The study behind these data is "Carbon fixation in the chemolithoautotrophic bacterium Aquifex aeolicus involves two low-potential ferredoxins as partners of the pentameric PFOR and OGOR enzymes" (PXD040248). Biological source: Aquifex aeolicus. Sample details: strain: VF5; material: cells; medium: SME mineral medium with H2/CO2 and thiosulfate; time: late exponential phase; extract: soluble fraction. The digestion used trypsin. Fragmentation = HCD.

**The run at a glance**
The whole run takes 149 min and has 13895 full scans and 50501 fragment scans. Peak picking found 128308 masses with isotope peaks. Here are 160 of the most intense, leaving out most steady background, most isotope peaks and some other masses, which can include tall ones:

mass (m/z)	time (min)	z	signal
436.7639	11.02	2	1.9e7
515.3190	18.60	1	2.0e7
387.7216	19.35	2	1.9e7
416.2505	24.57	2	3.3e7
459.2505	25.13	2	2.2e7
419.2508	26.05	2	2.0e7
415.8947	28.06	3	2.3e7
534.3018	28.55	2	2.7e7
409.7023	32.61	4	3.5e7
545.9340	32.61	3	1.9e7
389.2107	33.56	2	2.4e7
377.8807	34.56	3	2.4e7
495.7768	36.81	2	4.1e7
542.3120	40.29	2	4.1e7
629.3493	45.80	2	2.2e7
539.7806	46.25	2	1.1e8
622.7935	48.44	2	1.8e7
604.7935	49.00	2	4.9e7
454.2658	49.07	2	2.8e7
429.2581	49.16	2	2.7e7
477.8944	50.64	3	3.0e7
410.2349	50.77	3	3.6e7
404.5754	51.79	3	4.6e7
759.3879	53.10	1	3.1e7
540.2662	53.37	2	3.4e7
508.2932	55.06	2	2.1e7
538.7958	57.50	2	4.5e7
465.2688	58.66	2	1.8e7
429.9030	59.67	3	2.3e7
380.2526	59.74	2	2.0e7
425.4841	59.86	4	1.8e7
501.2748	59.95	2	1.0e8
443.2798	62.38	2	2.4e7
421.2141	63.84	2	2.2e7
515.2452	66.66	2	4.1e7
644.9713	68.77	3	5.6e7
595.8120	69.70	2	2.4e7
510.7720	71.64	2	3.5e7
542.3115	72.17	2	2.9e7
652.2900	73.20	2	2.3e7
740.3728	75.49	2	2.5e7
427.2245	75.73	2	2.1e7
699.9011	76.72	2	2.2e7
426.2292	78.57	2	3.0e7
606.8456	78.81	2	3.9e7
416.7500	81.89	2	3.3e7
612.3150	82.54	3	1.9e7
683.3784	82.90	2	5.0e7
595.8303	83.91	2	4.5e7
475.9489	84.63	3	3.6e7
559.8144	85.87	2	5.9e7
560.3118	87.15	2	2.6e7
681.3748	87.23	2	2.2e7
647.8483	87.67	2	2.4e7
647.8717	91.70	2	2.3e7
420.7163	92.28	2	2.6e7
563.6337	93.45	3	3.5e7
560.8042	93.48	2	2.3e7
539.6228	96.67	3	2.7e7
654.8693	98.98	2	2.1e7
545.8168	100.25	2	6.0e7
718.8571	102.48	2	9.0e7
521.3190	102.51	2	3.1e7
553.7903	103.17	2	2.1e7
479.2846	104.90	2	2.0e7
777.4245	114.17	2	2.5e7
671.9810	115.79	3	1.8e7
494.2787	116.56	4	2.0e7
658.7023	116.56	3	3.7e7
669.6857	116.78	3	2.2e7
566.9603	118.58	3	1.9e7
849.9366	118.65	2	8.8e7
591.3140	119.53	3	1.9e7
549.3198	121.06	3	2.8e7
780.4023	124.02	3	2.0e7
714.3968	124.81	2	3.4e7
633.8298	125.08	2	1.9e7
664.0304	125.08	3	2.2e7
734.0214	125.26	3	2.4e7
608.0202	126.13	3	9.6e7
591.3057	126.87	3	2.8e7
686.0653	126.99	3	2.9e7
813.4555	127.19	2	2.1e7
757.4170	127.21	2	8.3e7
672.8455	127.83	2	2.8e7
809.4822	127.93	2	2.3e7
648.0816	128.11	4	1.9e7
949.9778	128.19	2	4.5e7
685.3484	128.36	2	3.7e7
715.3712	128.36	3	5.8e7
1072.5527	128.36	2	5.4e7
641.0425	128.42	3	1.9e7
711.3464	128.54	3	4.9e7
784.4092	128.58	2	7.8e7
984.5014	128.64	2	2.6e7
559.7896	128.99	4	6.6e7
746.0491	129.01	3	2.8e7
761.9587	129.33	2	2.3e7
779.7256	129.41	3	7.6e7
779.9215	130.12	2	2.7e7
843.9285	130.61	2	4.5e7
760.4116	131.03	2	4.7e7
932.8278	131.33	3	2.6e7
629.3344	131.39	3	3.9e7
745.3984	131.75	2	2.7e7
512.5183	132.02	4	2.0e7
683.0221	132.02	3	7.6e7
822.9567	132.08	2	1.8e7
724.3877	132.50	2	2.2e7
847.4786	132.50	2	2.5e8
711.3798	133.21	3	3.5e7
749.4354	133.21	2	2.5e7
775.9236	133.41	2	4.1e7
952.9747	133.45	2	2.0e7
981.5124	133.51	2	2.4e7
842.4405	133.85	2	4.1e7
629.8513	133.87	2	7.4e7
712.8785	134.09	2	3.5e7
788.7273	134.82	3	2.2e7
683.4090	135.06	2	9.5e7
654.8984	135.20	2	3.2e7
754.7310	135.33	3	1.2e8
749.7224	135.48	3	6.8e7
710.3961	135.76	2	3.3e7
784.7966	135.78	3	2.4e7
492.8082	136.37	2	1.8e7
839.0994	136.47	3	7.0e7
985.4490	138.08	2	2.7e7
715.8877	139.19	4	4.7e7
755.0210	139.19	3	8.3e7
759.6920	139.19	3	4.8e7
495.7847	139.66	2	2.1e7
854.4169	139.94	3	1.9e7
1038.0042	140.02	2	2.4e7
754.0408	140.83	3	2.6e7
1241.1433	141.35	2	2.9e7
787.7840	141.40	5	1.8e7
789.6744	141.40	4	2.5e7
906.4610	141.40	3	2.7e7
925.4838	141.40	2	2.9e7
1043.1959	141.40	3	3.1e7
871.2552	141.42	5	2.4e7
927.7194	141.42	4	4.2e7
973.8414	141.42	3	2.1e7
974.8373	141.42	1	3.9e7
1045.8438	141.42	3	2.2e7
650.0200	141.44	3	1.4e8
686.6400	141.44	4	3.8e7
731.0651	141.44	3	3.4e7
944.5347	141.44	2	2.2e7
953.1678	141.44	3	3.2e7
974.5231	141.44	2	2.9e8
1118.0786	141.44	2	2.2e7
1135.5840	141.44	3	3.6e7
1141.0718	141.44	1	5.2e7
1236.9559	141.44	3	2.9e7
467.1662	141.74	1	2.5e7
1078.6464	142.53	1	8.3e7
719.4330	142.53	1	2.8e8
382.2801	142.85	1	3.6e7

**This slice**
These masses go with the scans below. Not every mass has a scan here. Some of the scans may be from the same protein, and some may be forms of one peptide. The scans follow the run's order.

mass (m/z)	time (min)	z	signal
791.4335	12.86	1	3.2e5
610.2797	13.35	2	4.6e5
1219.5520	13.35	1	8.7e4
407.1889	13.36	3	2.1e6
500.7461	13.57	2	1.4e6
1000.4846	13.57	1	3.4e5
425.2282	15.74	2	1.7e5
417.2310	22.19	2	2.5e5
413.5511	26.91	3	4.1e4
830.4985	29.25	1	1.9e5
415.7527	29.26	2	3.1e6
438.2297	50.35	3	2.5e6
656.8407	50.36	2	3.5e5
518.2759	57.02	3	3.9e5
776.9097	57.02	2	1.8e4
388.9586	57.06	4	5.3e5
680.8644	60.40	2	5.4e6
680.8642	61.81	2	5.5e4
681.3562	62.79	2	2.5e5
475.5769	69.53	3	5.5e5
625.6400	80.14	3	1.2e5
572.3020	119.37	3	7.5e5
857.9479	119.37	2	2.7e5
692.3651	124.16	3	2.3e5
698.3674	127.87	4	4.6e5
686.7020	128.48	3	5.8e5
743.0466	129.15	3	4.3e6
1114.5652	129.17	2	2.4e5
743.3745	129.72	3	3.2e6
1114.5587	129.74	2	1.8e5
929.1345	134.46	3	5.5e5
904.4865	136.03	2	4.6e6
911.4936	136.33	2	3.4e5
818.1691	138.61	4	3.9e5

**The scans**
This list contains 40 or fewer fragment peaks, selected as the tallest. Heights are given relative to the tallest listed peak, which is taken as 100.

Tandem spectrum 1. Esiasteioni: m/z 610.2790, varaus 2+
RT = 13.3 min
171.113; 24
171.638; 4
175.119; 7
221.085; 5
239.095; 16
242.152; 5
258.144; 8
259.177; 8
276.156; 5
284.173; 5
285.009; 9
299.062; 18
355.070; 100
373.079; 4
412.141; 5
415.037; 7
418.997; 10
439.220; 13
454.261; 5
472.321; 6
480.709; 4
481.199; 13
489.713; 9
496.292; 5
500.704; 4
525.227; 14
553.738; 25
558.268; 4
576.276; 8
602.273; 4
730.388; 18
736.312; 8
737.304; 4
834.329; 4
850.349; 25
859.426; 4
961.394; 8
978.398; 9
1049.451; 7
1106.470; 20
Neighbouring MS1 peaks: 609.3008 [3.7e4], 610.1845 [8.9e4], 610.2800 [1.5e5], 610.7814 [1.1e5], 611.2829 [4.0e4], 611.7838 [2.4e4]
Fragment ions: 171.113 is b2, 242.152 is b3, 258.144 is y2-H2O, 276.156 is y2, 412.141 is internal NC[Carbamidomethyl]H, 439.220 is y3, 480.709 is y7-H2O²⁺, 481.199 is y7-NH3²⁺, 489.713 is y7²⁺, 525.227 is y8²⁺, 553.738 is y9²⁺, 558.268 is y4-H2O, 576.276 is y4, 736.312 is y5, 850.349 is y6, 961.394 is y7-NH3, 978.398 is y7, 1049.451 is y8, 1106.470 is y9
Peptide call: LGAQNC[Carbamidomethyl]HYEK
Posterior probability: 99%
Protein: Triosephosphate isomerase (tpiA, O66686)

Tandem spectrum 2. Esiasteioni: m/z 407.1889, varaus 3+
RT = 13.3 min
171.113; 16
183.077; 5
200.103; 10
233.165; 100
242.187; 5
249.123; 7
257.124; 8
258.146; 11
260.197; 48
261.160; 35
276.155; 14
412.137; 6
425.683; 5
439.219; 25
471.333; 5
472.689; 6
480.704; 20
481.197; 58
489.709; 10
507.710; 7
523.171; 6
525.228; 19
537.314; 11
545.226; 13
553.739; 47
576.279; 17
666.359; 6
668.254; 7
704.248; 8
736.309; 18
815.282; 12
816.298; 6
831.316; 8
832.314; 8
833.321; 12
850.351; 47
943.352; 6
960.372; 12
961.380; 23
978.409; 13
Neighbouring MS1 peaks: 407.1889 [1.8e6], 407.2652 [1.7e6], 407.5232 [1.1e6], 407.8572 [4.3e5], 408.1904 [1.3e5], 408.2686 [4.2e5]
Same neutral mass as scan 1, at another charge and at about the same time. The peaks in common include scan 1's y3, y4, y5, y6, y7, y7²⁺, y8²⁺ and y9²⁺.
Fragment ions: 171.113 is b2, 200.103 is internal AQ, 257.124 is internal GAQ, 258.146 is y2-H2O, 276.155 is y2, 425.683 is y6²⁺, 439.219 is y3, 480.704 is y7-H2O²⁺, 481.197 is y7-NH3²⁺, 489.709 is y7²⁺, 525.228 is y8²⁺, 545.226 is y9-NH3²⁺, 553.739 is y9²⁺, 576.279 is y4, 736.309 is y5, 833.321 is y6-NH3, 850.351 is y6, 961.380 is y7-NH3, 978.409 is y7
Peptide call: LGAQNC[Carbamidomethyl]HYEK
Posterior probability: 99%
Protein: Triosephosphate isomerase (tpiA, O66686)

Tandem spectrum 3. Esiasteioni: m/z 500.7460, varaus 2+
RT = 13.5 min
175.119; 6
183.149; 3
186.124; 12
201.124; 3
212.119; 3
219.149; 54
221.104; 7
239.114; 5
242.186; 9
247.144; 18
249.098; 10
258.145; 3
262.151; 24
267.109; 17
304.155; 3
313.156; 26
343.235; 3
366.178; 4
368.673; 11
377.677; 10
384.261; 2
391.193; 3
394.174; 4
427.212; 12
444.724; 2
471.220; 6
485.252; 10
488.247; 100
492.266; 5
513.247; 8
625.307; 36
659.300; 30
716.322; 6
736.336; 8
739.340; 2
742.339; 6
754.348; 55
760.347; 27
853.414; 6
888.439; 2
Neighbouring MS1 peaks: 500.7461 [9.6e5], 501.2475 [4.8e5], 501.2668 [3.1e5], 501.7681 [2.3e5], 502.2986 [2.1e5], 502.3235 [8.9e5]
Fragment ions: 175.119 is y1, 219.149 is a2, 239.114 is internal EH-CO, 247.144 is b2, 249.098 is internal EH-H2O, 262.151 is y2, 267.109 is internal EH, 304.155 is y5-H2O²⁺, 313.156 is y5²⁺, 366.178 is internal VEH, 368.673 is y6-H2O²⁺, 377.677 is y6²⁺, 391.193 is y3, 427.212 is y7²⁺, 471.220 is y4-NH3, 485.252 is a4, 488.247 is y4, 513.247 is b4, 625.307 is y5, 736.336 is y6-H2O, 739.340 is b6, 754.348 is y6, 853.414 is y7
Peptide call: FVEHPESR
Posterior probability: 99%
Protein: Triosephosphate isomerase (tpiA, O66686)

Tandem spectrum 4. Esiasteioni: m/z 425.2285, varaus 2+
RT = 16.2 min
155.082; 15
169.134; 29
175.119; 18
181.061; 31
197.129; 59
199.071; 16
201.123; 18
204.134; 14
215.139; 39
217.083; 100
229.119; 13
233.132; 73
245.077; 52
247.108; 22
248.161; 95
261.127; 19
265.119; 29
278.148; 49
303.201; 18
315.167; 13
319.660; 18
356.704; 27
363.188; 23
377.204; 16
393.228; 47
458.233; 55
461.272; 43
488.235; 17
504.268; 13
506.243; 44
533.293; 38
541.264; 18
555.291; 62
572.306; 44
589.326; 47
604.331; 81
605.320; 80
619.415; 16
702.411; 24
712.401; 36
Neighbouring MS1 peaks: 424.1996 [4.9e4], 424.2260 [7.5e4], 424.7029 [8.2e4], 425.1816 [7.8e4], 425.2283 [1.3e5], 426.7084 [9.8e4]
Fragment ions: 197.129 is b2-CH4SO, 233.132 is a2, 261.127 is b2, 303.201 is y3, 393.228 is p-CH4SO²⁺, 461.272 is y5, 572.306 is y6-NH3, 589.326 is y6, 702.411 is y7
Peptide call: M[Oxidation]LQGTGVK
Posterior probability: 99%
Protein: Triosephosphate isomerase (tpiA, O66686)

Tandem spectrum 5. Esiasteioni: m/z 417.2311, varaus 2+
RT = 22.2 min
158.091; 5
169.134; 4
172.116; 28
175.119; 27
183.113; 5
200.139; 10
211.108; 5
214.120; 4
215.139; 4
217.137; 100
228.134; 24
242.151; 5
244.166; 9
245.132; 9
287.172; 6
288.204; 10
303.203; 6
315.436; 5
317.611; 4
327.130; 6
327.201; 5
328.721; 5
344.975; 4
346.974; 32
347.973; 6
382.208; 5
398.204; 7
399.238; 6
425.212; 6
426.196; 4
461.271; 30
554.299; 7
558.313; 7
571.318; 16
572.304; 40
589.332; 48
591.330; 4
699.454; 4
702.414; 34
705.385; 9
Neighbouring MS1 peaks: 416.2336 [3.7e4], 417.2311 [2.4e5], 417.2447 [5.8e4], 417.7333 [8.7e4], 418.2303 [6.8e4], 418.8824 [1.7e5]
Compared with scan 4, the neutral mass is about 15.99 Da lighter. Recurring here: that scan's y3, y5, y6 and y7. Shifted by that mass: that scan's b2 to 245.132.
Fragment ions: 217.137 is a2, 242.151 is internal LQ, 245.132 is b2, 303.203 is y3, 461.271 is y5, 571.318 is y6-H2O, 572.304 is y6-NH3, 589.332 is y6, 702.414 is y7
Peptide call: MLQGTGVK
Posterior probability: 99%
Protein: Triosephosphate isomerase (tpiA, O66686)

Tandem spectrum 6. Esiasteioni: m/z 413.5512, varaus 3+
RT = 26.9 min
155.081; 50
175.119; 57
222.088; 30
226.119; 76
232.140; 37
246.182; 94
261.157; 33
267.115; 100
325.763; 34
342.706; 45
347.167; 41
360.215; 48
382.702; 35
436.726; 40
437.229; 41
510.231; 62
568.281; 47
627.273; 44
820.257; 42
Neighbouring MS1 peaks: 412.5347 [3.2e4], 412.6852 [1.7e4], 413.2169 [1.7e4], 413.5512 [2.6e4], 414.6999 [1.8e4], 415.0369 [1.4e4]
Fragment ions: none made
Peptide call: no reliable match

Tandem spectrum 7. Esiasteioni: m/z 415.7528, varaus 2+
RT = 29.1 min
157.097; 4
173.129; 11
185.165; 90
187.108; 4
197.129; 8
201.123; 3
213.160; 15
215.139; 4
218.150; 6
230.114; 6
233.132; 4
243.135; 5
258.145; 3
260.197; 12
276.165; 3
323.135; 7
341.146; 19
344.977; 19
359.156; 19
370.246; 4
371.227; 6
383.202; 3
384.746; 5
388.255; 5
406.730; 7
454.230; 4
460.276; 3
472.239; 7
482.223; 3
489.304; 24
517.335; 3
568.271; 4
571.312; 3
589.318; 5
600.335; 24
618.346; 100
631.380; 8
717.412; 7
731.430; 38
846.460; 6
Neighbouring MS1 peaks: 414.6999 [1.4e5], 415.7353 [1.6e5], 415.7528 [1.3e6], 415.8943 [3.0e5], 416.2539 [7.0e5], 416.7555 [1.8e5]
Fragment ions: 185.165 is a2, 213.160 is b2, 215.139 is internal IE-CO, 230.114 is internal TQ, 243.135 is internal IE, 260.197 is y2, 341.146 is internal ETQ-H2O, 359.156 is internal ETQ, 370.246 is y3-H2O, 371.227 is y3-NH3, 388.255 is y3, 472.239 is internal IETQ, 489.304 is y4, 571.312 is b5, 600.335 is y5-H2O, 618.346 is y5, 731.430 is y6
Peptide call: VIETQIK
Posterior probability: 98%
Protein: Triosephosphate isomerase (tpiA, O66686)

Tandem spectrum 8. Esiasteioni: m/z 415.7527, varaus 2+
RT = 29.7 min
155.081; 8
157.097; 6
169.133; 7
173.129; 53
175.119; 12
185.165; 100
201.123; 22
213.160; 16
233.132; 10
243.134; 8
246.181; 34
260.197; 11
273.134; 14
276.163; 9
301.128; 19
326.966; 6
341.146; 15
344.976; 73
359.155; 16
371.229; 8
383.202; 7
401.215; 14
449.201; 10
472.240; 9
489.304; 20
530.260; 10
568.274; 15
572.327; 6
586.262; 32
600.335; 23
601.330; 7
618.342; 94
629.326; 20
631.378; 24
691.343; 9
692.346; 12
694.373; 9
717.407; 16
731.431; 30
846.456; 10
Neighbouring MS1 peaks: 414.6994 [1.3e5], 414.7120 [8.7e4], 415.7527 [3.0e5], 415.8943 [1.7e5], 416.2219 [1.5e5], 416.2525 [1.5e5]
Same precursor as scan 7. The peaks in common include that scan's b2, y2, y4, y5 and y6.
Fragment ions: 185.165 is a2, 213.160 is b2, 260.197 is y2, 341.146 is internal ETQ-H2O, 359.155 is internal ETQ, 371.229 is y3-NH3, 472.240 is internal IETQ, 489.304 is y4, 600.335 is y5-H2O, 618.342 is y5, 731.431 is y6
Peptide call: VIETQIK
Posterior probability: 90%
Protein: Triosephosphate isomerase (tpiA, O66686)

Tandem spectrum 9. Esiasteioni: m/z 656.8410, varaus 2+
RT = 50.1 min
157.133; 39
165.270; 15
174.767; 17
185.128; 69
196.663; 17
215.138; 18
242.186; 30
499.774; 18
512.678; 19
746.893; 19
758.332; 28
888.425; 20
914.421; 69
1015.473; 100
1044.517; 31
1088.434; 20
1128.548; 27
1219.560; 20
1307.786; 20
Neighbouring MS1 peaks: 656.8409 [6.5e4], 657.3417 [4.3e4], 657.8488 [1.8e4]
Fragment ions: 157.133 is a2, 185.128 is b2, 215.138 is internal LT, 758.332 is y6, 914.421 is y8, 1015.473 is y9, 1128.548 is y10
Peptide call: LALTGVEEHTDK
Posterior probability: 90%
Protein: Triosephosphate isomerase (tpiA, O66686)

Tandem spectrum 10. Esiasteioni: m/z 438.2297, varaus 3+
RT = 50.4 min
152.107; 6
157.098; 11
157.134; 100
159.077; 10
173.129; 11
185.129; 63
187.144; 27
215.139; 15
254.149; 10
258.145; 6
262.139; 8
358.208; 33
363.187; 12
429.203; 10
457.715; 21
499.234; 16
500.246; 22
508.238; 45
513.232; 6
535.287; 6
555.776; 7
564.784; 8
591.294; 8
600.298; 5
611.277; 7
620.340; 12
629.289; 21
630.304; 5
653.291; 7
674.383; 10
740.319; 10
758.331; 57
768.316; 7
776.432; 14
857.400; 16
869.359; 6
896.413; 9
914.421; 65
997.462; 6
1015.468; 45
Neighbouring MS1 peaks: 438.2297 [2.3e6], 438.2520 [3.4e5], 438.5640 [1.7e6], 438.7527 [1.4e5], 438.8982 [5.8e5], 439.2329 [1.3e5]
The same neutral mass as scan 9, in a different charge state and at about the same time. Shared peaks include scan 9's b2, y6, y8 and y9.
Fragment ions: 157.098 is internal GV, 157.134 is a2, 159.077 is internal TG, 185.129 is b2, 187.144 is internal LT-CO, 215.139 is internal LT, 258.145 is internal TGV, 262.139 is y2, 363.187 is y3, 429.203 is y7²⁺, 457.715 is y8²⁺, 499.234 is y9-H2O²⁺, 500.246 is y4, 508.238 is y9²⁺, 555.776 is y10-H2O²⁺, 564.784 is y10²⁺, 591.294 is y11-H2O²⁺, 600.298 is y11²⁺, 611.277 is y5-H2O, 629.289 is y5, 740.319 is y6-H2O, 758.331 is y6, 857.400 is y7, 896.413 is y8-H2O, 914.421 is y8, 997.462 is y9-H2O, 1015.468 is y9
Peptide call: LALTGVEEHTDK
Posterior probability: 99%
Protein: Triosephosphate isomerase (tpiA, O66686)

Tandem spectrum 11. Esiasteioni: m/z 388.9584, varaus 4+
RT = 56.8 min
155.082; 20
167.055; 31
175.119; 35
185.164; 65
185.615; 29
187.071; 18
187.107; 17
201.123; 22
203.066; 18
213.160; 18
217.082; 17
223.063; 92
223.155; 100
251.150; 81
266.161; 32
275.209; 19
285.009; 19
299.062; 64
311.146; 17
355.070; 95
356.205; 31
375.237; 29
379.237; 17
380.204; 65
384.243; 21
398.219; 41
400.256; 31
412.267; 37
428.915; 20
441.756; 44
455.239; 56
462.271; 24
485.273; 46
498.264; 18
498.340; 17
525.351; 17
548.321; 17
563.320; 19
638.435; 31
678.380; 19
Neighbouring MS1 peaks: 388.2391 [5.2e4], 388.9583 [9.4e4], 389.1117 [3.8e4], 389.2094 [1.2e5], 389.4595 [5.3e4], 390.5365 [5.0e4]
Fragment ions: 187.071 is internal GE, 203.066 is internal SD, 217.082 is internal ES, 223.155 is a2, 251.150 is b2, 266.161 is internal HK, 275.209 is y2, 375.237 is y6-H2O²⁺, 380.204 is b3-H2O, 384.243 is y6²⁺, 398.219 is b3, 412.267 is y3, 441.756 is y7²⁺, 455.239 is b4, 485.273 is y8²⁺, 525.351 is y4, 638.435 is y5
Peptide call: HIFGESDELIHKK
Posterior probability: 99%
Protein: Triosephosphate isomerase (tpiA, O66686)

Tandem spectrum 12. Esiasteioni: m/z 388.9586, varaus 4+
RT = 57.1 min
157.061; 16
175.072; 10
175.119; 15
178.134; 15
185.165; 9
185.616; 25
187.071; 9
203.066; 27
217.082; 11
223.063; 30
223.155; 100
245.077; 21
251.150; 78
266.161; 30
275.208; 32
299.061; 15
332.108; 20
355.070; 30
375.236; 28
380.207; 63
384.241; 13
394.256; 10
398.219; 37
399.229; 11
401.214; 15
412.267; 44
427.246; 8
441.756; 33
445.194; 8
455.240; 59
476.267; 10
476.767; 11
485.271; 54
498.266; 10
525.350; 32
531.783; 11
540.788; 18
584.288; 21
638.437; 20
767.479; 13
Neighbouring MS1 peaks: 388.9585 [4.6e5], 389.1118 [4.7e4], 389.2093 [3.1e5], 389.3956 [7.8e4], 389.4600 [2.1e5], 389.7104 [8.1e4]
The same precursor as scan 11 and at about the same time. Recurring here: that scan's b4, y2, y3, y4, y5, y6²⁺, y7²⁺ and y8²⁺.
Fragment ions: 175.072 is internal SD-CO, 187.071 is internal GE, 203.066 is internal SD, 217.082 is internal ES, 223.155 is a2, 245.077 is internal DE, 251.150 is b2, 266.161 is internal HK, 275.208 is y2, 332.108 is internal ESD, 375.236 is y6-H2O²⁺, 380.207 is b3-H2O, 384.241 is y6²⁺, 394.256 is y3-H2O, 398.219 is b3, 412.267 is y3, 427.246 is a4, 441.756 is y7²⁺, 445.194 is internal SDEL, 455.240 is b4, 476.267 is y8-H2O²⁺, 476.767 is y8-H2O²⁺ 13C, 485.271 is y8²⁺, 525.350 is y4, 540.788 is y9-H2O²⁺, 584.288 is b5, 638.437 is y5, 767.479 is y6
Peptide call: HIFGESDELIHKK
Posterior probability: 99%
Protein: Triosephosphate isomerase (tpiA, O66686)

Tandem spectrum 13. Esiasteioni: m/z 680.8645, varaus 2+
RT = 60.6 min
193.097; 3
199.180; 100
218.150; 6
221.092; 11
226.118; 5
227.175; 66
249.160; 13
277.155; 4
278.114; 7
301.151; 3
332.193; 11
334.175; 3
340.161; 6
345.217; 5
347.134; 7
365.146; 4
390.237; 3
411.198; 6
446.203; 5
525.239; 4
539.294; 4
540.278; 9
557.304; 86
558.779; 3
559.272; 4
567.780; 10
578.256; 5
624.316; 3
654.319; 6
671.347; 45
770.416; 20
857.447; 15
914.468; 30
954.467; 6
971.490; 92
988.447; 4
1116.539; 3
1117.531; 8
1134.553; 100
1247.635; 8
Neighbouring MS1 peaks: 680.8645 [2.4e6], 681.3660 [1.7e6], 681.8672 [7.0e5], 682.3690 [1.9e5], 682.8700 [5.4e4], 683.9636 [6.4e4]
Fragment ions: 193.097 is internal YG-CO, 199.180 is a2, 218.150 is y2, 221.092 is internal YG, 226.118 is internal PQ, 227.175 is b2, 249.160 is internal LY-CO, 277.155 is internal LY, 278.114 is internal YGG, 301.151 is internal SVN, 332.193 is y3, 334.175 is internal LYG, 340.161 is internal NPQ, 365.146 is internal YGGS, 390.237 is b3, 411.198 is internal PQNA, 540.278 is y5-NH3, 557.304 is y5, 558.779 is y11-H2O²⁺, 559.272 is y11-NH3²⁺, 567.780 is y11²⁺, 624.316 is y12²⁺, 654.319 is y6-NH3, 671.347 is y6, 770.416 is y7, 857.447 is y8, 914.468 is y9, 954.467 is y10-NH3, 971.490 is y10, 1116.539 is y11-H2O, 1117.531 is y11-NH3, 1134.553 is y11, 1247.635 is y12
Peptide call: ILYGGSVNPQNAK
Posterior probability: 99%
Protein: Triosephosphate isomerase (tpiA, O66686)

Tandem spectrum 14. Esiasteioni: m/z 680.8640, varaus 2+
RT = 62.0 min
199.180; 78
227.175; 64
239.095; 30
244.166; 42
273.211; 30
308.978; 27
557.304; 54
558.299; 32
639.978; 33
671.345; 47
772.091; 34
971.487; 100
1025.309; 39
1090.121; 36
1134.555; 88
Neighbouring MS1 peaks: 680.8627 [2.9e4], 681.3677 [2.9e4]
Same precursor as scan 13. The peaks in common include that scan's b2, y5, y6, y10 and y11.
Fragment ions: 199.180 is a2, 227.175 is b2, 557.304 is y5, 671.345 is y6, 971.487 is y10, 1134.555 is y11
Peptide call: ILYGGSVNPQNAK
Posterior probability: 90%
Protein: Triosephosphate isomerase (tpiA, O66686)

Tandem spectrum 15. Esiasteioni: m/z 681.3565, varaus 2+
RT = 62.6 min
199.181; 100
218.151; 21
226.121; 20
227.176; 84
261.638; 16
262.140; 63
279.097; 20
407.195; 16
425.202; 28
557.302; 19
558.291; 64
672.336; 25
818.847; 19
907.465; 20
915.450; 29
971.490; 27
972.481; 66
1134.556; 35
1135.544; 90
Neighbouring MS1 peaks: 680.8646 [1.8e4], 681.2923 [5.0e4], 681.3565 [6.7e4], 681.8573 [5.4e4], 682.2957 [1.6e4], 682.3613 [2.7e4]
Compared with scan 13, the neutral mass is about 0.98 Da heavier. The peaks in common include scan 13's b2 and y2. Shifted by that mass: that scan's y5 to 558.291, y6 to 672.336, y9 to 915.450, y10 to 972.481, y11 to 1135.544.
Fragment ions: 199.181 is a2, 218.151 is y2, 226.121 is internal PQ, 227.176 is b2, 558.291 is y5, 672.336 is y6, 915.450 is y9, 972.481 is y10, 1135.544 is y11
Peptide call: ILYGGSVNPQN[Deamidated]AK
Posterior probability: 85%
Other possibilities: ILYGGSVNPQ[Deamidated]NAK (5%)
Same sequence; the site is what is uncertain.
Protein: Triosephosphate isomerase (tpiA, O66686)

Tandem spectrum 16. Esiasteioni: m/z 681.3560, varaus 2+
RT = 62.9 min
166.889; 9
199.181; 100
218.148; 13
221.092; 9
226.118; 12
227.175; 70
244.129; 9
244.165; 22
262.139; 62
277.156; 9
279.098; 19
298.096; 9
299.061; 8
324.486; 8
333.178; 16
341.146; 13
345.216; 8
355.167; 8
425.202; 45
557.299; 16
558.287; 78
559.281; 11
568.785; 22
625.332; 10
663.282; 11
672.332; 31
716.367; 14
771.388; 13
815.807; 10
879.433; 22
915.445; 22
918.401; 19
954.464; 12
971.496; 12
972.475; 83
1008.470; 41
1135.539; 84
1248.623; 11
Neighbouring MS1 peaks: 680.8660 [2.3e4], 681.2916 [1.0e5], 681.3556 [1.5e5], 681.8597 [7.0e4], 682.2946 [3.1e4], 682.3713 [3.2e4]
Same precursor as scan 15 and at about the same time. Shared peaks include scan 15's b2, y2, y5, y6, y9, y10 and y11.
Fragment ions: 199.181 is a2, 218.148 is y2, 221.092 is internal YG, 226.118 is internal PQ, 227.175 is b2, 244.129 is internal GSV, 277.156 is internal LY, 333.178 is y3, 341.146 is internal PQN[Deamidated], 558.287 is y5, 672.332 is y6, 915.445 is y9, 954.464 is y10-H2O, 972.475 is y10, 1135.539 is y11, 1248.623 is y12
Peptide call: ILYGGSVNPQN[Deamidated]AK
Posterior probability: 95%
Protein: Triosephosphate isomerase (tpiA, O66686)

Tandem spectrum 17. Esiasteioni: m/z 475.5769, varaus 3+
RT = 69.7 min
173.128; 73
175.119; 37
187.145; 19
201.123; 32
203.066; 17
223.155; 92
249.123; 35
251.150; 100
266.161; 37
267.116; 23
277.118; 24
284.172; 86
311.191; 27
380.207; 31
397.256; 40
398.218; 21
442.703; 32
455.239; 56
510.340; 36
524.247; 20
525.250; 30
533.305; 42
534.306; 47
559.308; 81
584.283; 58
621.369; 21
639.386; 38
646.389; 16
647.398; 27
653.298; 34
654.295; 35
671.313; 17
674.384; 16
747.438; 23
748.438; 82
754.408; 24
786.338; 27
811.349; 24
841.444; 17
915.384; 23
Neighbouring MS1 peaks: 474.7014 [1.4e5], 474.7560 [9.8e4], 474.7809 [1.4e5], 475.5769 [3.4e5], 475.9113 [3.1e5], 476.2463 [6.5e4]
Relative to scan 11, this peptide measures about 128.10 Da lighter. Recurring here: scan 11's b2, b3 and b4. Shifted by that mass: that scan's y3 to 284.172 (y2 here), y4 to 397.256 (y3 here), y5 to 510.340 (y4 here).
Fragment ions: 203.066 is internal SD, 223.155 is a2, 251.150 is b2, 266.161 is y2-H2O, 284.172 is y2, 311.191 is y5-H2O²⁺, 380.207 is b3-H2O, 397.256 is y3, 398.218 is b3, 455.239 is b4, 510.340 is y4, 584.283 is b5, 621.369 is y5-H2O, 639.386 is y5, 653.298 is b6-H2O, 671.313 is b6, 754.408 is y6, 786.338 is b7, 841.444 is y7, 915.384 is b8
Peptide call: HIFGESDELIHK
Posterior probability: 99%
Protein: Triosephosphate isomerase (tpiA, O66686)

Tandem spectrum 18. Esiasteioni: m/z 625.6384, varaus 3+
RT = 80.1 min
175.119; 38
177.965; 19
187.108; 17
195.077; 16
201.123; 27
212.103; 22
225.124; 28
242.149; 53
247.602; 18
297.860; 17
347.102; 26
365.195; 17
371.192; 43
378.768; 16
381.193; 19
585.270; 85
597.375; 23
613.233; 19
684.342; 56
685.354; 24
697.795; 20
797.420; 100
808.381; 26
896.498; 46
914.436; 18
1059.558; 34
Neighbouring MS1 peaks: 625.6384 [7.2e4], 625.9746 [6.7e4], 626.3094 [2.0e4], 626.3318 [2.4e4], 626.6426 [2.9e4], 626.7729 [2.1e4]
Fragment ions: 175.119 is y1, 225.124 is b2-NH3, 242.149 is b2, 347.102 is internal GC[Carbamidomethyl]E, 371.192 is b3, 585.270 is y5, 684.342 is y6, 797.420 is y7, 808.381 is y14-H2O²⁺, 896.498 is y8, 1059.558 is y9
Peptide call: LQEVGC[Carbamidomethyl]EYVIVGHSER
Posterior probability: 99%
Protein: Triosephosphate isomerase (tpiA, O66686)

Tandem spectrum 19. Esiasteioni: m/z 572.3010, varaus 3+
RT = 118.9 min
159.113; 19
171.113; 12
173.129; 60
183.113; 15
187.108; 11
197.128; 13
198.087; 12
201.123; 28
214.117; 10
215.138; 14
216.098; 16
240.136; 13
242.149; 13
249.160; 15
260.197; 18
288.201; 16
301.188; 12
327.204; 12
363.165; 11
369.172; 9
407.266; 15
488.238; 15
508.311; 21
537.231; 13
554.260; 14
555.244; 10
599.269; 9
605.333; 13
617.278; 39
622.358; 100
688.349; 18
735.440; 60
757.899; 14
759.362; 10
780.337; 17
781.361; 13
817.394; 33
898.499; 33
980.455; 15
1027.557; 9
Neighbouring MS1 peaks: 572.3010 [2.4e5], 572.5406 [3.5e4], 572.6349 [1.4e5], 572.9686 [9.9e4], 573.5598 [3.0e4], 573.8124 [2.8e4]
Fragment ions: 173.129 is a2, 183.113 is b2-H2O, 198.087 is internal NT-H2O, 201.123 is b2, 216.098 is internal NT, 260.197 is y2, 363.165 is internal NTF, 407.266 is y3, 488.238 is internal KETE, 508.311 is y4, 605.333 is y5-NH3, 622.358 is y5, 688.349 is b6, 735.440 is y6, 757.899 is y12²⁺, 817.394 is b7, 898.499 is y7, 980.455 is b8, 1027.557 is y8
Peptide call: TVKETEEYINTFLK
Posterior probability: 99%
Protein: Triosephosphate isomerase (tpiA, O66686)

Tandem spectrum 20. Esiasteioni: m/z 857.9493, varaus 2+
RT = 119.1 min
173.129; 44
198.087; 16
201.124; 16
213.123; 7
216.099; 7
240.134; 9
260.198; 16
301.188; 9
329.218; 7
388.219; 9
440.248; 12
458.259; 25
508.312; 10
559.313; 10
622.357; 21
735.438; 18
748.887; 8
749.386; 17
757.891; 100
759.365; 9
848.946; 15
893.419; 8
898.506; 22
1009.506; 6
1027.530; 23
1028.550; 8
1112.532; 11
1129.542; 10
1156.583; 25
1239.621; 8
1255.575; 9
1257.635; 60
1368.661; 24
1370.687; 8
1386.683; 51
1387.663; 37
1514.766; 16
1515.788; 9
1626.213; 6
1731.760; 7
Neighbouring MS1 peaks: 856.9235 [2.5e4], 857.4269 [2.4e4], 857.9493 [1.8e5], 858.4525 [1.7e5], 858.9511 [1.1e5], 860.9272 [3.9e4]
Same neutral mass as scan 19, at another charge and at about the same time. Recurring here: scan 19's b2, y2, y4, y5, y6, y7 and y12²⁺.
Fragment ions: 173.129 is a2, 198.087 is internal NT-H2O, 201.124 is b2, 216.099 is internal NT, 260.198 is y2, 329.218 is b3, 440.248 is b4-H2O, 458.259 is b4, 508.312 is y4, 559.313 is b5, 622.357 is y5, 735.438 is y6, 748.887 is y12-H2O²⁺, 749.386 is y12-NH3²⁺, 757.891 is y12²⁺, 848.946 is p-H2O²⁺, 898.506 is y7, 1027.530 is y8, 1156.583 is y9, 1239.621 is y10-H2O, 1257.635 is y10, 1368.661 is y11-H2O, 1386.683 is y11, 1514.766 is y12
Peptide call: TVKETEEYINTFLK
Posterior probability: 99%
Protein: Triosephosphate isomerase (tpiA, O66686)

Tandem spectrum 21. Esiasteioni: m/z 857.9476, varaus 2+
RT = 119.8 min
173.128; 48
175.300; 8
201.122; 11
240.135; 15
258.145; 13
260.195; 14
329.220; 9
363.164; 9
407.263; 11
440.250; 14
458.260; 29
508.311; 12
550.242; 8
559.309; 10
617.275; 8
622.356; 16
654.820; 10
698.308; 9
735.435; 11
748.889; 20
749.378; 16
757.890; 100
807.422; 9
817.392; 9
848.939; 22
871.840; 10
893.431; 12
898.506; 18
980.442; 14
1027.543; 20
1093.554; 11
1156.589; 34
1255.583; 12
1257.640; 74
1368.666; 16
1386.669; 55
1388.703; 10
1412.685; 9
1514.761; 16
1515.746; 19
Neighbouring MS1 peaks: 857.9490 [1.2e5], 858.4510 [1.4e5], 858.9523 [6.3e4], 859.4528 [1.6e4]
Same neutral mass as scan 19, in a different charge state. The peaks in common include scan 19's y2, y3, y4, y5, y6, y7, y8 and y12²⁺.
Fragment ions: 173.128 is a2, 201.122 is b2, 240.135 is internal KE-H2O, 258.145 is internal KE, 260.195 is y2, 329.220 is b3, 363.164 is internal NTF, 407.263 is y3, 440.250 is b4-H2O, 458.260 is b4, 508.311 is y4, 559.309 is b5, 622.356 is y5, 654.820 is b11²⁺, 735.435 is y6, 748.889 is y12-H2O²⁺, 749.378 is y12-NH3²⁺, 757.890 is y12²⁺, 807.422 is y13²⁺, 817.392 is b7, 848.939 is p-H2O²⁺, 898.506 is y7, 980.442 is b8, 1027.543 is y8, 1093.554 is b9, 1156.589 is y9, 1257.640 is y10, 1368.666 is y11-H2O, 1386.669 is y11, 1514.761 is y12
Peptide call: TVKETEEYINTFLK
Posterior probability: 99%
Protein: Triosephosphate isomerase (tpiA, O66686)

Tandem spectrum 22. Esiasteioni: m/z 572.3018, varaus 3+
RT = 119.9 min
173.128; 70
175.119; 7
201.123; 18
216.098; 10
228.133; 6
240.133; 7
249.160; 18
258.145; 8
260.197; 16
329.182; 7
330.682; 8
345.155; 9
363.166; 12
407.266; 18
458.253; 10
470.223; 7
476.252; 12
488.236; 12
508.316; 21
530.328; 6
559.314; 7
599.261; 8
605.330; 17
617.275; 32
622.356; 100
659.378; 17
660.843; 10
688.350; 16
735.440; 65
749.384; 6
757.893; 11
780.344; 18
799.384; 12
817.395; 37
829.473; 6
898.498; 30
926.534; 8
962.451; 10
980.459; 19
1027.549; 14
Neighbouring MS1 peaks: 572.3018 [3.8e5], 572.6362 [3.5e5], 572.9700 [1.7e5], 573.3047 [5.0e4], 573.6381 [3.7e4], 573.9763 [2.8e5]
The same neutral mass as scan 20, in a different charge state. The peaks in common include scan 20's b5, y2, y4, y5, y6, y7, y8 and y12²⁺.
Fragment ions: 173.128 is a2, 201.123 is b2, 216.098 is internal NT, 228.133 is internal IN, 240.133 is internal KE-H2O, 258.145 is internal KE, 260.197 is y2, 329.182 is internal INT, 345.155 is internal NTF-H2O, 363.166 is internal NTF, 407.266 is y3, 476.252 is internal INTF, 488.236 is internal KETE, 508.316 is y4, 559.314 is b5, 605.330 is y5-NH3, 622.356 is y5, 688.350 is b6, 735.440 is y6, 749.384 is y12-NH3²⁺, 757.893 is y12²⁺, 799.384 is b7-H2O, 817.395 is b7, 898.498 is y7, 962.451 is b8-H2O, 980.459 is b8, 1027.549 is y8
Peptide call: TVKETEEYINTFLK
Posterior probability: 99%
Protein: Triosephosphate isomerase (tpiA, O66686)

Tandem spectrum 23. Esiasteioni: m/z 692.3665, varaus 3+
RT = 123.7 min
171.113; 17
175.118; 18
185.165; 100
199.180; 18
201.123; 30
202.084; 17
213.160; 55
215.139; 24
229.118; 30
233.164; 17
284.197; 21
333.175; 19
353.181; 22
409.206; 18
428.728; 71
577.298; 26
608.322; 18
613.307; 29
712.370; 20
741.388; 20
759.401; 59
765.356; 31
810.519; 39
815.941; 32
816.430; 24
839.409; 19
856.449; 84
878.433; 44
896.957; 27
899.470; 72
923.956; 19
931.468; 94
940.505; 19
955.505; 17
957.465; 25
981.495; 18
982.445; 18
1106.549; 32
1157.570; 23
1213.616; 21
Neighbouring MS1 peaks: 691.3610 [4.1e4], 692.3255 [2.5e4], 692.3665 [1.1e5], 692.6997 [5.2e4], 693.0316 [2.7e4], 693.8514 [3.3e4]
Fragment ions: 175.118 is y1, 353.181 is internal PPTG, 428.728 is y8²⁺, 741.388 is y7-H2O, 759.401 is y7, 765.356 is b7, 856.449 is y8, 878.433 is b8, 1106.549 is b10
Peptide call: EGNHDVLILDLPPTGESIR
Posterior probability: 90%
Protein: Putative arsenical pump-driving ATPase 1 (arsA1, O66908)

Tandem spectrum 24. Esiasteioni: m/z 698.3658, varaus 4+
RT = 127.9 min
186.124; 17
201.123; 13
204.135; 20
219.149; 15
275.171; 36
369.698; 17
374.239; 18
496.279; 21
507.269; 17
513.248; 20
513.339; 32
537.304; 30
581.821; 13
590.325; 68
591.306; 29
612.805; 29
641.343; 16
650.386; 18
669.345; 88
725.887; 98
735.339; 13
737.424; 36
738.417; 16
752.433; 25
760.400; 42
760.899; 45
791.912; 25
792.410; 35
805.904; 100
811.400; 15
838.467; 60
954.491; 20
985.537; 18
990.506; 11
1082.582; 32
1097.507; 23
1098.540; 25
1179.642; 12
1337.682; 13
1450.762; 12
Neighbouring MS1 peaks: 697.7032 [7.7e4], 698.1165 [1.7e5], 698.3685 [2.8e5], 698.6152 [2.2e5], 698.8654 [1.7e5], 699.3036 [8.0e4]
Fragment ions: 186.124 is y2-H2O, 201.123 is internal SL, 204.135 is y2, 219.149 is a2, 275.171 is y3, 374.239 is y4, 513.248 is b4, 537.304 is y5, 590.325 is y11²⁺, 612.805 is b10²⁺, 650.386 is y6, 669.345 is b11²⁺, 725.887 is b12²⁺, 737.424 is y7, 805.904 is b13²⁺, 838.467 is y8, 985.537 is y9, 1082.582 is y10, 1179.642 is y11, 1337.682 is b11, 1450.762 is b12
Peptide call: FVEHPESREILIC[Carbamidomethyl]PPFTSLYVAGK at M+1
Posterior probability: 99%
Protein: Triosephosphate isomerase (tpiA, O66686)

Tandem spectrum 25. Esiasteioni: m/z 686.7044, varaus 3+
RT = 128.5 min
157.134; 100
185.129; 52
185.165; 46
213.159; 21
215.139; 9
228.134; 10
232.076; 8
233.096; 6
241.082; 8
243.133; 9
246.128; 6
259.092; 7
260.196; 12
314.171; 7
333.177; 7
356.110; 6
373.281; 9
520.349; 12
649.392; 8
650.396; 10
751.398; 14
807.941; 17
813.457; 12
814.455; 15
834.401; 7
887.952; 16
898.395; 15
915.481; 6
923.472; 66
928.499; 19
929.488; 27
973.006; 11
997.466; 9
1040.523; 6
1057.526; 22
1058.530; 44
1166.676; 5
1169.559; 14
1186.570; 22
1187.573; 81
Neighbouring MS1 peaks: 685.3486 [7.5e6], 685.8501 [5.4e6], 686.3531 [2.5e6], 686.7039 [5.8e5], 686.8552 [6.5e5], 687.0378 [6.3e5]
Fragment ions: 185.165 is a2, 213.159 is b2, 333.177 is y3, 751.398 is y13²⁺, 807.941 is y14²⁺, 887.952 is y15²⁺, 923.472 is y16²⁺, 973.006 is y17²⁺, 1166.676 is y10-H2O
Peptide call: IVAC[Carbamidomethyl]LEMGIRPILC[Carbamidomethyl]VGEK
Posterior probability: 90%
Protein: Triosephosphate isomerase (tpiA, O66686)
Probably co-isolated: ALEEDYEFLLK [z=2] - 185.129 is b2, 260.196 is y2, 314.171 is b3, 373.281 is y3, 520.349 is y4, 649.392 is y5

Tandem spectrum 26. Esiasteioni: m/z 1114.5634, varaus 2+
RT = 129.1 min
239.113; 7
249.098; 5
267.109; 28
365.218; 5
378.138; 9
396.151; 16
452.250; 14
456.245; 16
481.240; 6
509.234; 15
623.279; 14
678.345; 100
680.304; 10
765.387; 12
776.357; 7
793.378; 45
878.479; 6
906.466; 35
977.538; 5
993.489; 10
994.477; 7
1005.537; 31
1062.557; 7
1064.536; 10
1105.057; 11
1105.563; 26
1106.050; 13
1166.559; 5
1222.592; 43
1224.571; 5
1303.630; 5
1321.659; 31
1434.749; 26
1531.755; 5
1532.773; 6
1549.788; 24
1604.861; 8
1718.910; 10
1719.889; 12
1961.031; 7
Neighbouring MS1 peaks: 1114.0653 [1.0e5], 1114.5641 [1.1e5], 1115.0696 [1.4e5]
Fragment ions: 239.113 is a2, 249.098 is b2-H2O, 267.109 is b2, 365.218 is y3, 378.138 is b3-H2O, 396.151 is b3, 452.250 is y4, 481.240 is a4, 509.234 is b4, 623.279 is b5, 678.345 is y6, 680.304 is b6, 765.387 is a7, 776.357 is b7-NH3, 793.378 is b7, 878.479 is a8, 906.466 is b8, 977.538 is a9, 993.489 is y9, 1005.537 is b9, 1062.557 is b10, 1064.536 is y10, 1105.057 is p-H2O²⁺, 1105.563 is p-NH3²⁺, 1222.592 is y12, 1321.659 is b13, 1434.749 is b14, 1531.755 is b15-H2O, 1532.773 is b15-NH3, 1549.788 is b15, 1604.861 is y16, 1718.910 is y17, 1961.031 is y19
Peptide call: HEEINGLLVGTASLDPESFAK at M+1
Posterior probability: 99%
Protein: Triosephosphate isomerase (tpiA, O66686)

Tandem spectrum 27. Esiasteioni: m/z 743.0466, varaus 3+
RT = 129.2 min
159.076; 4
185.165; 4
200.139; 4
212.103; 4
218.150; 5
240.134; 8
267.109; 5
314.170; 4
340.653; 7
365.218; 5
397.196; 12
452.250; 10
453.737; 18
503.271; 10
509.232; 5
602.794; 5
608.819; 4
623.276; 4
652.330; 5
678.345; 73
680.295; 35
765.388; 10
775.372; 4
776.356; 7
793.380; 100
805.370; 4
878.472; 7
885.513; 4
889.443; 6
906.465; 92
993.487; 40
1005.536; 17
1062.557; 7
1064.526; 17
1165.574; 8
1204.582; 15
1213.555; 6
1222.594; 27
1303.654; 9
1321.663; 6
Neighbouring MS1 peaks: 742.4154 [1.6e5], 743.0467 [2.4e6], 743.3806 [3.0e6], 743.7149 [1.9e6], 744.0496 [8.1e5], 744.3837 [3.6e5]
Fragment ions: 159.076 is internal GT, 200.139 is y2-H2O, 218.150 is y2, 267.109 is b2, 340.653 is b6²⁺, 365.218 is y3, 397.196 is b7²⁺, 452.250 is y4, 453.737 is b8²⁺, 503.271 is b9²⁺, 509.232 is b4, 602.794 is y12-H2O²⁺, 608.819 is b12-H2O²⁺, 623.276 is b5, 652.330 is b13-H2O²⁺, 678.345 is y6, 680.295 is b6, 765.388 is a7, 775.372 is b7-H2O, 776.356 is b7-NH3, 793.380 is b7, 878.472 is a8, 889.443 is b8-NH3, 906.465 is b8, 993.487 is y9, 1005.536 is b9, 1062.557 is b10, 1064.526 is y10, 1165.574 is y11, 1204.582 is y12-H2O, 1222.594 is y12, 1303.654 is b13-H2O, 1321.663 is b13
Peptide call: HEEINGLLVGTASLDPESFAK
Posterior probability: 80%
Other possibilities: HEEINGLLVGTASDLPESFAK (20%)
The order of two neighbouring residues is in doubt.
Protein: Triosephosphate isomerase (tpiA, O66686), if the peptide is right

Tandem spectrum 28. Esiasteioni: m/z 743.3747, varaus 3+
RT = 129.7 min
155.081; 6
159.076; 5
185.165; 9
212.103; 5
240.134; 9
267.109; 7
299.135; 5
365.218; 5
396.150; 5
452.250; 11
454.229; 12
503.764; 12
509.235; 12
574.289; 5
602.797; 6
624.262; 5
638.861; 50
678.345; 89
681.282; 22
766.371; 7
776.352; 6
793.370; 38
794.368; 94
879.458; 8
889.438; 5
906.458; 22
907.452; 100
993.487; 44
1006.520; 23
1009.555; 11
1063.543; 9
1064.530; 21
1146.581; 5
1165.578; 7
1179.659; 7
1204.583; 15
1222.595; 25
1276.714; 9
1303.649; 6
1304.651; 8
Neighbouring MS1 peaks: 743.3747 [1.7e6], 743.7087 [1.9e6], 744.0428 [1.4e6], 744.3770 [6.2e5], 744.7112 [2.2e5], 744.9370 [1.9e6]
Fragment ions: 159.076 is internal GT, 267.109 is b2, 365.218 is y3, 396.150 is b3, 452.250 is y4, 454.229 is b8²⁺, 503.764 is b9²⁺, 509.235 is b4, 574.289 is b11-NH3²⁺, 602.797 is y12-H2O²⁺, 624.262 is b5, 678.345 is y6, 681.282 is b6, 766.371 is a7, 776.352 is b7-H2O, 793.370 is y7, 794.368 is b7, 879.458 is a8, 889.438 is b8-H2O, 906.458 is y8, 907.452 is b8, 993.487 is y9, 1006.520 is b9, 1063.543 is b10, 1064.530 is y10, 1146.581 is b11-H2O, 1165.578 is y11, 1204.583 is y12-H2O, 1222.595 is y12, 1303.649 is y13-H2O, 1304.651 is b13-H2O
Peptide call: HEEIN[Deamidated]GLLVGTASLDPESFAK
Posterior probability: 99%
Protein: Triosephosphate isomerase (tpiA, O66686)

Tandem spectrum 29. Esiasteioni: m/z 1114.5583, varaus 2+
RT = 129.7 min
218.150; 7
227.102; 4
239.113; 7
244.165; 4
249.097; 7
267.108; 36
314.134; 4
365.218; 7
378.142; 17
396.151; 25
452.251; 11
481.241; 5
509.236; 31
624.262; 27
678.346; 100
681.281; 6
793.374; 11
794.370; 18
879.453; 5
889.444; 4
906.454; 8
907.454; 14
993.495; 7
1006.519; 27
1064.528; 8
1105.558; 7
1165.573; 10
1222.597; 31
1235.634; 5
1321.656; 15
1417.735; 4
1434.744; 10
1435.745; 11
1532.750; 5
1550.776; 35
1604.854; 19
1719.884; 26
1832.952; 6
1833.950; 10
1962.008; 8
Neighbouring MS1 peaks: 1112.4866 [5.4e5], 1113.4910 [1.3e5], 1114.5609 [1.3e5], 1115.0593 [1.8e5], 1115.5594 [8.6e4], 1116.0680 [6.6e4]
The same neutral mass as scan 28, at another charge and at about the same time. The peaks in common include scan 28's y4, y6, y7, y8, y9, y10, y11 and y12.
Fragment ions: 218.150 is y2, 227.102 is internal PE, 239.113 is a2, 249.097 is b2-H2O, 267.108 is b2, 314.134 is internal PES, 365.218 is y3, 378.142 is b3-H2O, 396.151 is b3, 452.251 is y4, 481.241 is a4, 509.236 is b4, 624.262 is b5, 678.346 is y6, 681.281 is b6, 793.374 is y7, 794.370 is b7, 879.453 is a8, 889.444 is b8-H2O, 906.454 is y8, 907.454 is b8, 993.495 is y9, 1006.519 is b9, 1064.528 is y10, 1105.558 is p-H2O²⁺, 1165.573 is y11, 1222.597 is y12, 1235.634 is b12, 1321.656 is y13, 1417.735 is b14-H2O, 1434.744 is y14, 1435.745 is b14, 1532.750 is b15-H2O, 1550.776 is b15, 1604.854 is y16, 1719.884 is y17, 1832.952 is y18, 1833.950 is y18 13C, 1962.008 is y19
Peptide call: HEEIN[Deamidated]GLLVGTASLDPESFAK
Posterior probability: 99%
Protein: Triosephosphate isomerase (tpiA, O66686)

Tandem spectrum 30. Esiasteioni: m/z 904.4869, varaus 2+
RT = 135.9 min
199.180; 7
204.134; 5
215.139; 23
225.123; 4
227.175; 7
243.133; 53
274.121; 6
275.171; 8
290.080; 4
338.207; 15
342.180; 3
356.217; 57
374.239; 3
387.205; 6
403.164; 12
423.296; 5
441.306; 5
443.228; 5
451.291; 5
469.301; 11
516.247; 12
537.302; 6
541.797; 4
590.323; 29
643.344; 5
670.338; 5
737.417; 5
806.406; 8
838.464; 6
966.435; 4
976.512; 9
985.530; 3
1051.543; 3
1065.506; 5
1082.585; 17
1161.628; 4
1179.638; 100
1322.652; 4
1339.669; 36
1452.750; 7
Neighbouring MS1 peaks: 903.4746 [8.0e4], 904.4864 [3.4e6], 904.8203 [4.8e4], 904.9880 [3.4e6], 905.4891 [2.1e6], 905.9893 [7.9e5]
Fragment ions: 199.180 is internal IL-CO, 204.134 is y2, 215.139 is a2, 225.123 is b2-H2O, 227.175 is internal IL, 243.133 is b2, 274.121 is internal IC[Carbamidomethyl], 275.171 is y3, 338.207 is b3-H2O, 342.180 is internal PPF, 356.217 is b3, 374.239 is y4, 387.205 is internal LIC[Carbamidomethyl], 441.306 is a4, 443.228 is internal PPFT, 451.291 is b4-H2O, 469.301 is b4, 537.302 is y5, 541.797 is y10²⁺, 590.323 is y11²⁺, 643.344 is internal PPFTSL, 670.338 is y12²⁺, 737.417 is y7, 838.464 is y8, 985.530 is y9, 1082.585 is y10, 1161.628 is y11-H2O, 1179.638 is y11, 1322.652 is y12-NH3, 1339.669 is y12, 1452.750 is y13
Peptide call: EILIC[Carbamidomethyl]PPFTSLYVAGK
Posterior probability: 99%
Protein: Triosephosphate isomerase (tpiA, O66686)

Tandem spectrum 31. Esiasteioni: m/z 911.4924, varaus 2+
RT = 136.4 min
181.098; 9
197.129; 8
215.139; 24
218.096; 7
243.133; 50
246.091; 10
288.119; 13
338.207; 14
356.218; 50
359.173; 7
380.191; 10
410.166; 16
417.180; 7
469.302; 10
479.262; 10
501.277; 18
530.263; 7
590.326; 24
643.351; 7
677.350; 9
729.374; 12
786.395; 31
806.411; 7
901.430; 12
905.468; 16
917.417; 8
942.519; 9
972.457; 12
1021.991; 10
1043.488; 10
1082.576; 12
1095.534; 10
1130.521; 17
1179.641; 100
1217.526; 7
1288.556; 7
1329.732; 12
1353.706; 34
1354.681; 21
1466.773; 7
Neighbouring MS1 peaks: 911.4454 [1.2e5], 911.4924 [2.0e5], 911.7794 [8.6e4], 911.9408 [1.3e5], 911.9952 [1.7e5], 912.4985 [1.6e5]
Fragment ions: 215.139 is a2, 243.133 is b2, 338.207 is b3-H2O, 356.218 is b3, 469.302 is b4, 530.263 is internal PPFTS, 590.326 is y11²⁺, 643.351 is b5, 677.350 is y12²⁺, 1082.576 is y10, 1179.641 is y11, 1353.706 is y12, 1466.773 is y13
Peptide call: EILIC[Propionamide]PPFTSLYVAGK
Posterior probability: 40%
Protein: Triosephosphate isomerase (tpiA, O66686), if the peptide is right

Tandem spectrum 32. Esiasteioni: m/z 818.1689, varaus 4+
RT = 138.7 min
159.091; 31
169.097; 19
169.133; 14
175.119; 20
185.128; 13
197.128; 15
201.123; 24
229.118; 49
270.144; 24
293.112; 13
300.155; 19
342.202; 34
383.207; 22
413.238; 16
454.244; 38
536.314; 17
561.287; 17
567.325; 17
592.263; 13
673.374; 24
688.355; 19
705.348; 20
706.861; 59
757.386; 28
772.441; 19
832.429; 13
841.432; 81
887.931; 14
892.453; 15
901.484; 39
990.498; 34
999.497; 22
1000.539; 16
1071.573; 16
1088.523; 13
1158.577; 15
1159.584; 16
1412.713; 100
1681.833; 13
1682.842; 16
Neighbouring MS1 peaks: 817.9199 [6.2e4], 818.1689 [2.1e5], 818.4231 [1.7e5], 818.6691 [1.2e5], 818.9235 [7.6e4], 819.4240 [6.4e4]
Fragment ions: 159.091 is imm. W, 169.097 is internal PA, 169.133 is internal PV-CO, 175.119 is y1, 185.128 is internal IA, 197.128 is internal PV, 201.123 is a2, 229.118 is b2, 270.144 is internal TPA, 293.112 is internal YE, 300.155 is internal DIA, 342.202 is b3, 383.207 is internal PVW, 413.238 is b4, 454.244 is internal PVWA, 536.314 is y4, 561.287 is y15³⁺, 567.325 is internal PVWAI, 673.374 is y5, 705.348 is b6, 706.861 is y12²⁺, 757.386 is y13²⁺, 772.441 is y6, 832.429 is y15-H2O²⁺, 841.432 is y15²⁺, 990.498 is y19-H2O²⁺, 999.497 is y19²⁺, 1000.539 is y8, 1071.573 is y9, 1158.577 is b10, 1159.584 is b10 13C, 1412.713 is y12, 1681.833 is y15, 1682.842 is y15 13C
Peptide call: IDIAYEPVWAIGTGTPATPEDAVEVHTFIR at M+1
Posterior probability: 99%
Protein: Triosephosphate isomerase (tpiA, O66686)

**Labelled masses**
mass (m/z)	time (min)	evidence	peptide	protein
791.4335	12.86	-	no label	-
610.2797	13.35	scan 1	LGAQNC[Carbamidomethyl]HYEK	tpiA
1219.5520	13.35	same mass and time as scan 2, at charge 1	LGAQNC[Carbamidomethyl]HYEK	tpiA
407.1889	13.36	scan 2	LGAQNC[Carbamidomethyl]HYEK	tpiA
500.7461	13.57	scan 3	FVEHPESR	tpiA
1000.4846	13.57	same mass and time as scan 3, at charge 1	FVEHPESR	tpiA
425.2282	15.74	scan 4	M[Oxidation]LQGTGVK	tpiA
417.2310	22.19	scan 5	MLQGTGVK	tpiA
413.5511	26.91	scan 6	no label	-
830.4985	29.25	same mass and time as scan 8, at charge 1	VIETQIK	tpiA
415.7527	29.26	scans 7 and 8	VIETQIK	tpiA
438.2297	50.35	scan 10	LALTGVEEHTDK	tpiA
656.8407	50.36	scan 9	LALTGVEEHTDK	tpiA
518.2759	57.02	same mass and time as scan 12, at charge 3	HIFGESDELIHKK	tpiA
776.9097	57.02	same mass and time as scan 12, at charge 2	HIFGESDELIHKK	tpiA
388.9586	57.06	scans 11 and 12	HIFGESDELIHKK	tpiA
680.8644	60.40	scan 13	ILYGGSVNPQNAK	tpiA
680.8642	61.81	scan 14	ILYGGSVNPQNAK	tpiA
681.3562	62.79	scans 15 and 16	ILYGGSVNPQN[Deamidated]AK	tpiA
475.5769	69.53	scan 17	HIFGESDELIHK	tpiA
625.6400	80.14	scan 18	LQEVGC[Carbamidomethyl]EYVIVGHSER	tpiA
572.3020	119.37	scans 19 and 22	TVKETEEYINTFLK	tpiA
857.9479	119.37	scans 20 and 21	TVKETEEYINTFLK	tpiA
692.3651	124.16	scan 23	EGNHDVLILDLPPTGESIR	arsA1
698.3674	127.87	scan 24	FVEHPESREILIC[Carbamidomethyl]PPFTSLYVAGK at M+1	tpiA
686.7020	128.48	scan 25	IVAC[Carbamidomethyl]LEMGIRPILC[Carbamidomethyl]VGEK	tpiA
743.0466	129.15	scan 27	HEEINGLLVGTASLDPESFAK (uncertain)	tpiA, if the peptide is right
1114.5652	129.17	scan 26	HEEINGLLVGTASLDPESFAK at M+1	tpiA
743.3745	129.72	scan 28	HEEIN[Deamidated]GLLVGTASLDPESFAK	tpiA
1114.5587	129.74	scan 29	HEEIN[Deamidated]GLLVGTASLDPESFAK	tpiA
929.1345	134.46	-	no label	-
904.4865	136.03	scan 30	EILIC[Carbamidomethyl]PPFTSLYVAGK	tpiA
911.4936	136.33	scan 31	EILIC[Propionamide]PPFTSLYVAGK (only a guess)	tpiA, if the peptide is right
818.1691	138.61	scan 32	IDIAYEPVWAIGTGTPATPEDAVEVHTFIR at M+1	tpiA

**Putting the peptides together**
- Scans 1, 2, 3, 4, 5, 7, 8, 9, 10, 11, 12, 13, 14, 15, 16, 17, 18, 19, 20, 21, 22, 24, 25, 26, 28, 29, 30 and 32: 15 peptides of Triosephosphate isomerase (tpiA, O66686). These scans cover residues 14-69, 82-97, 99-129, 141-189, 205-217 and 222-242 of its 247 residues. Scans 27 and 31 may belong here too.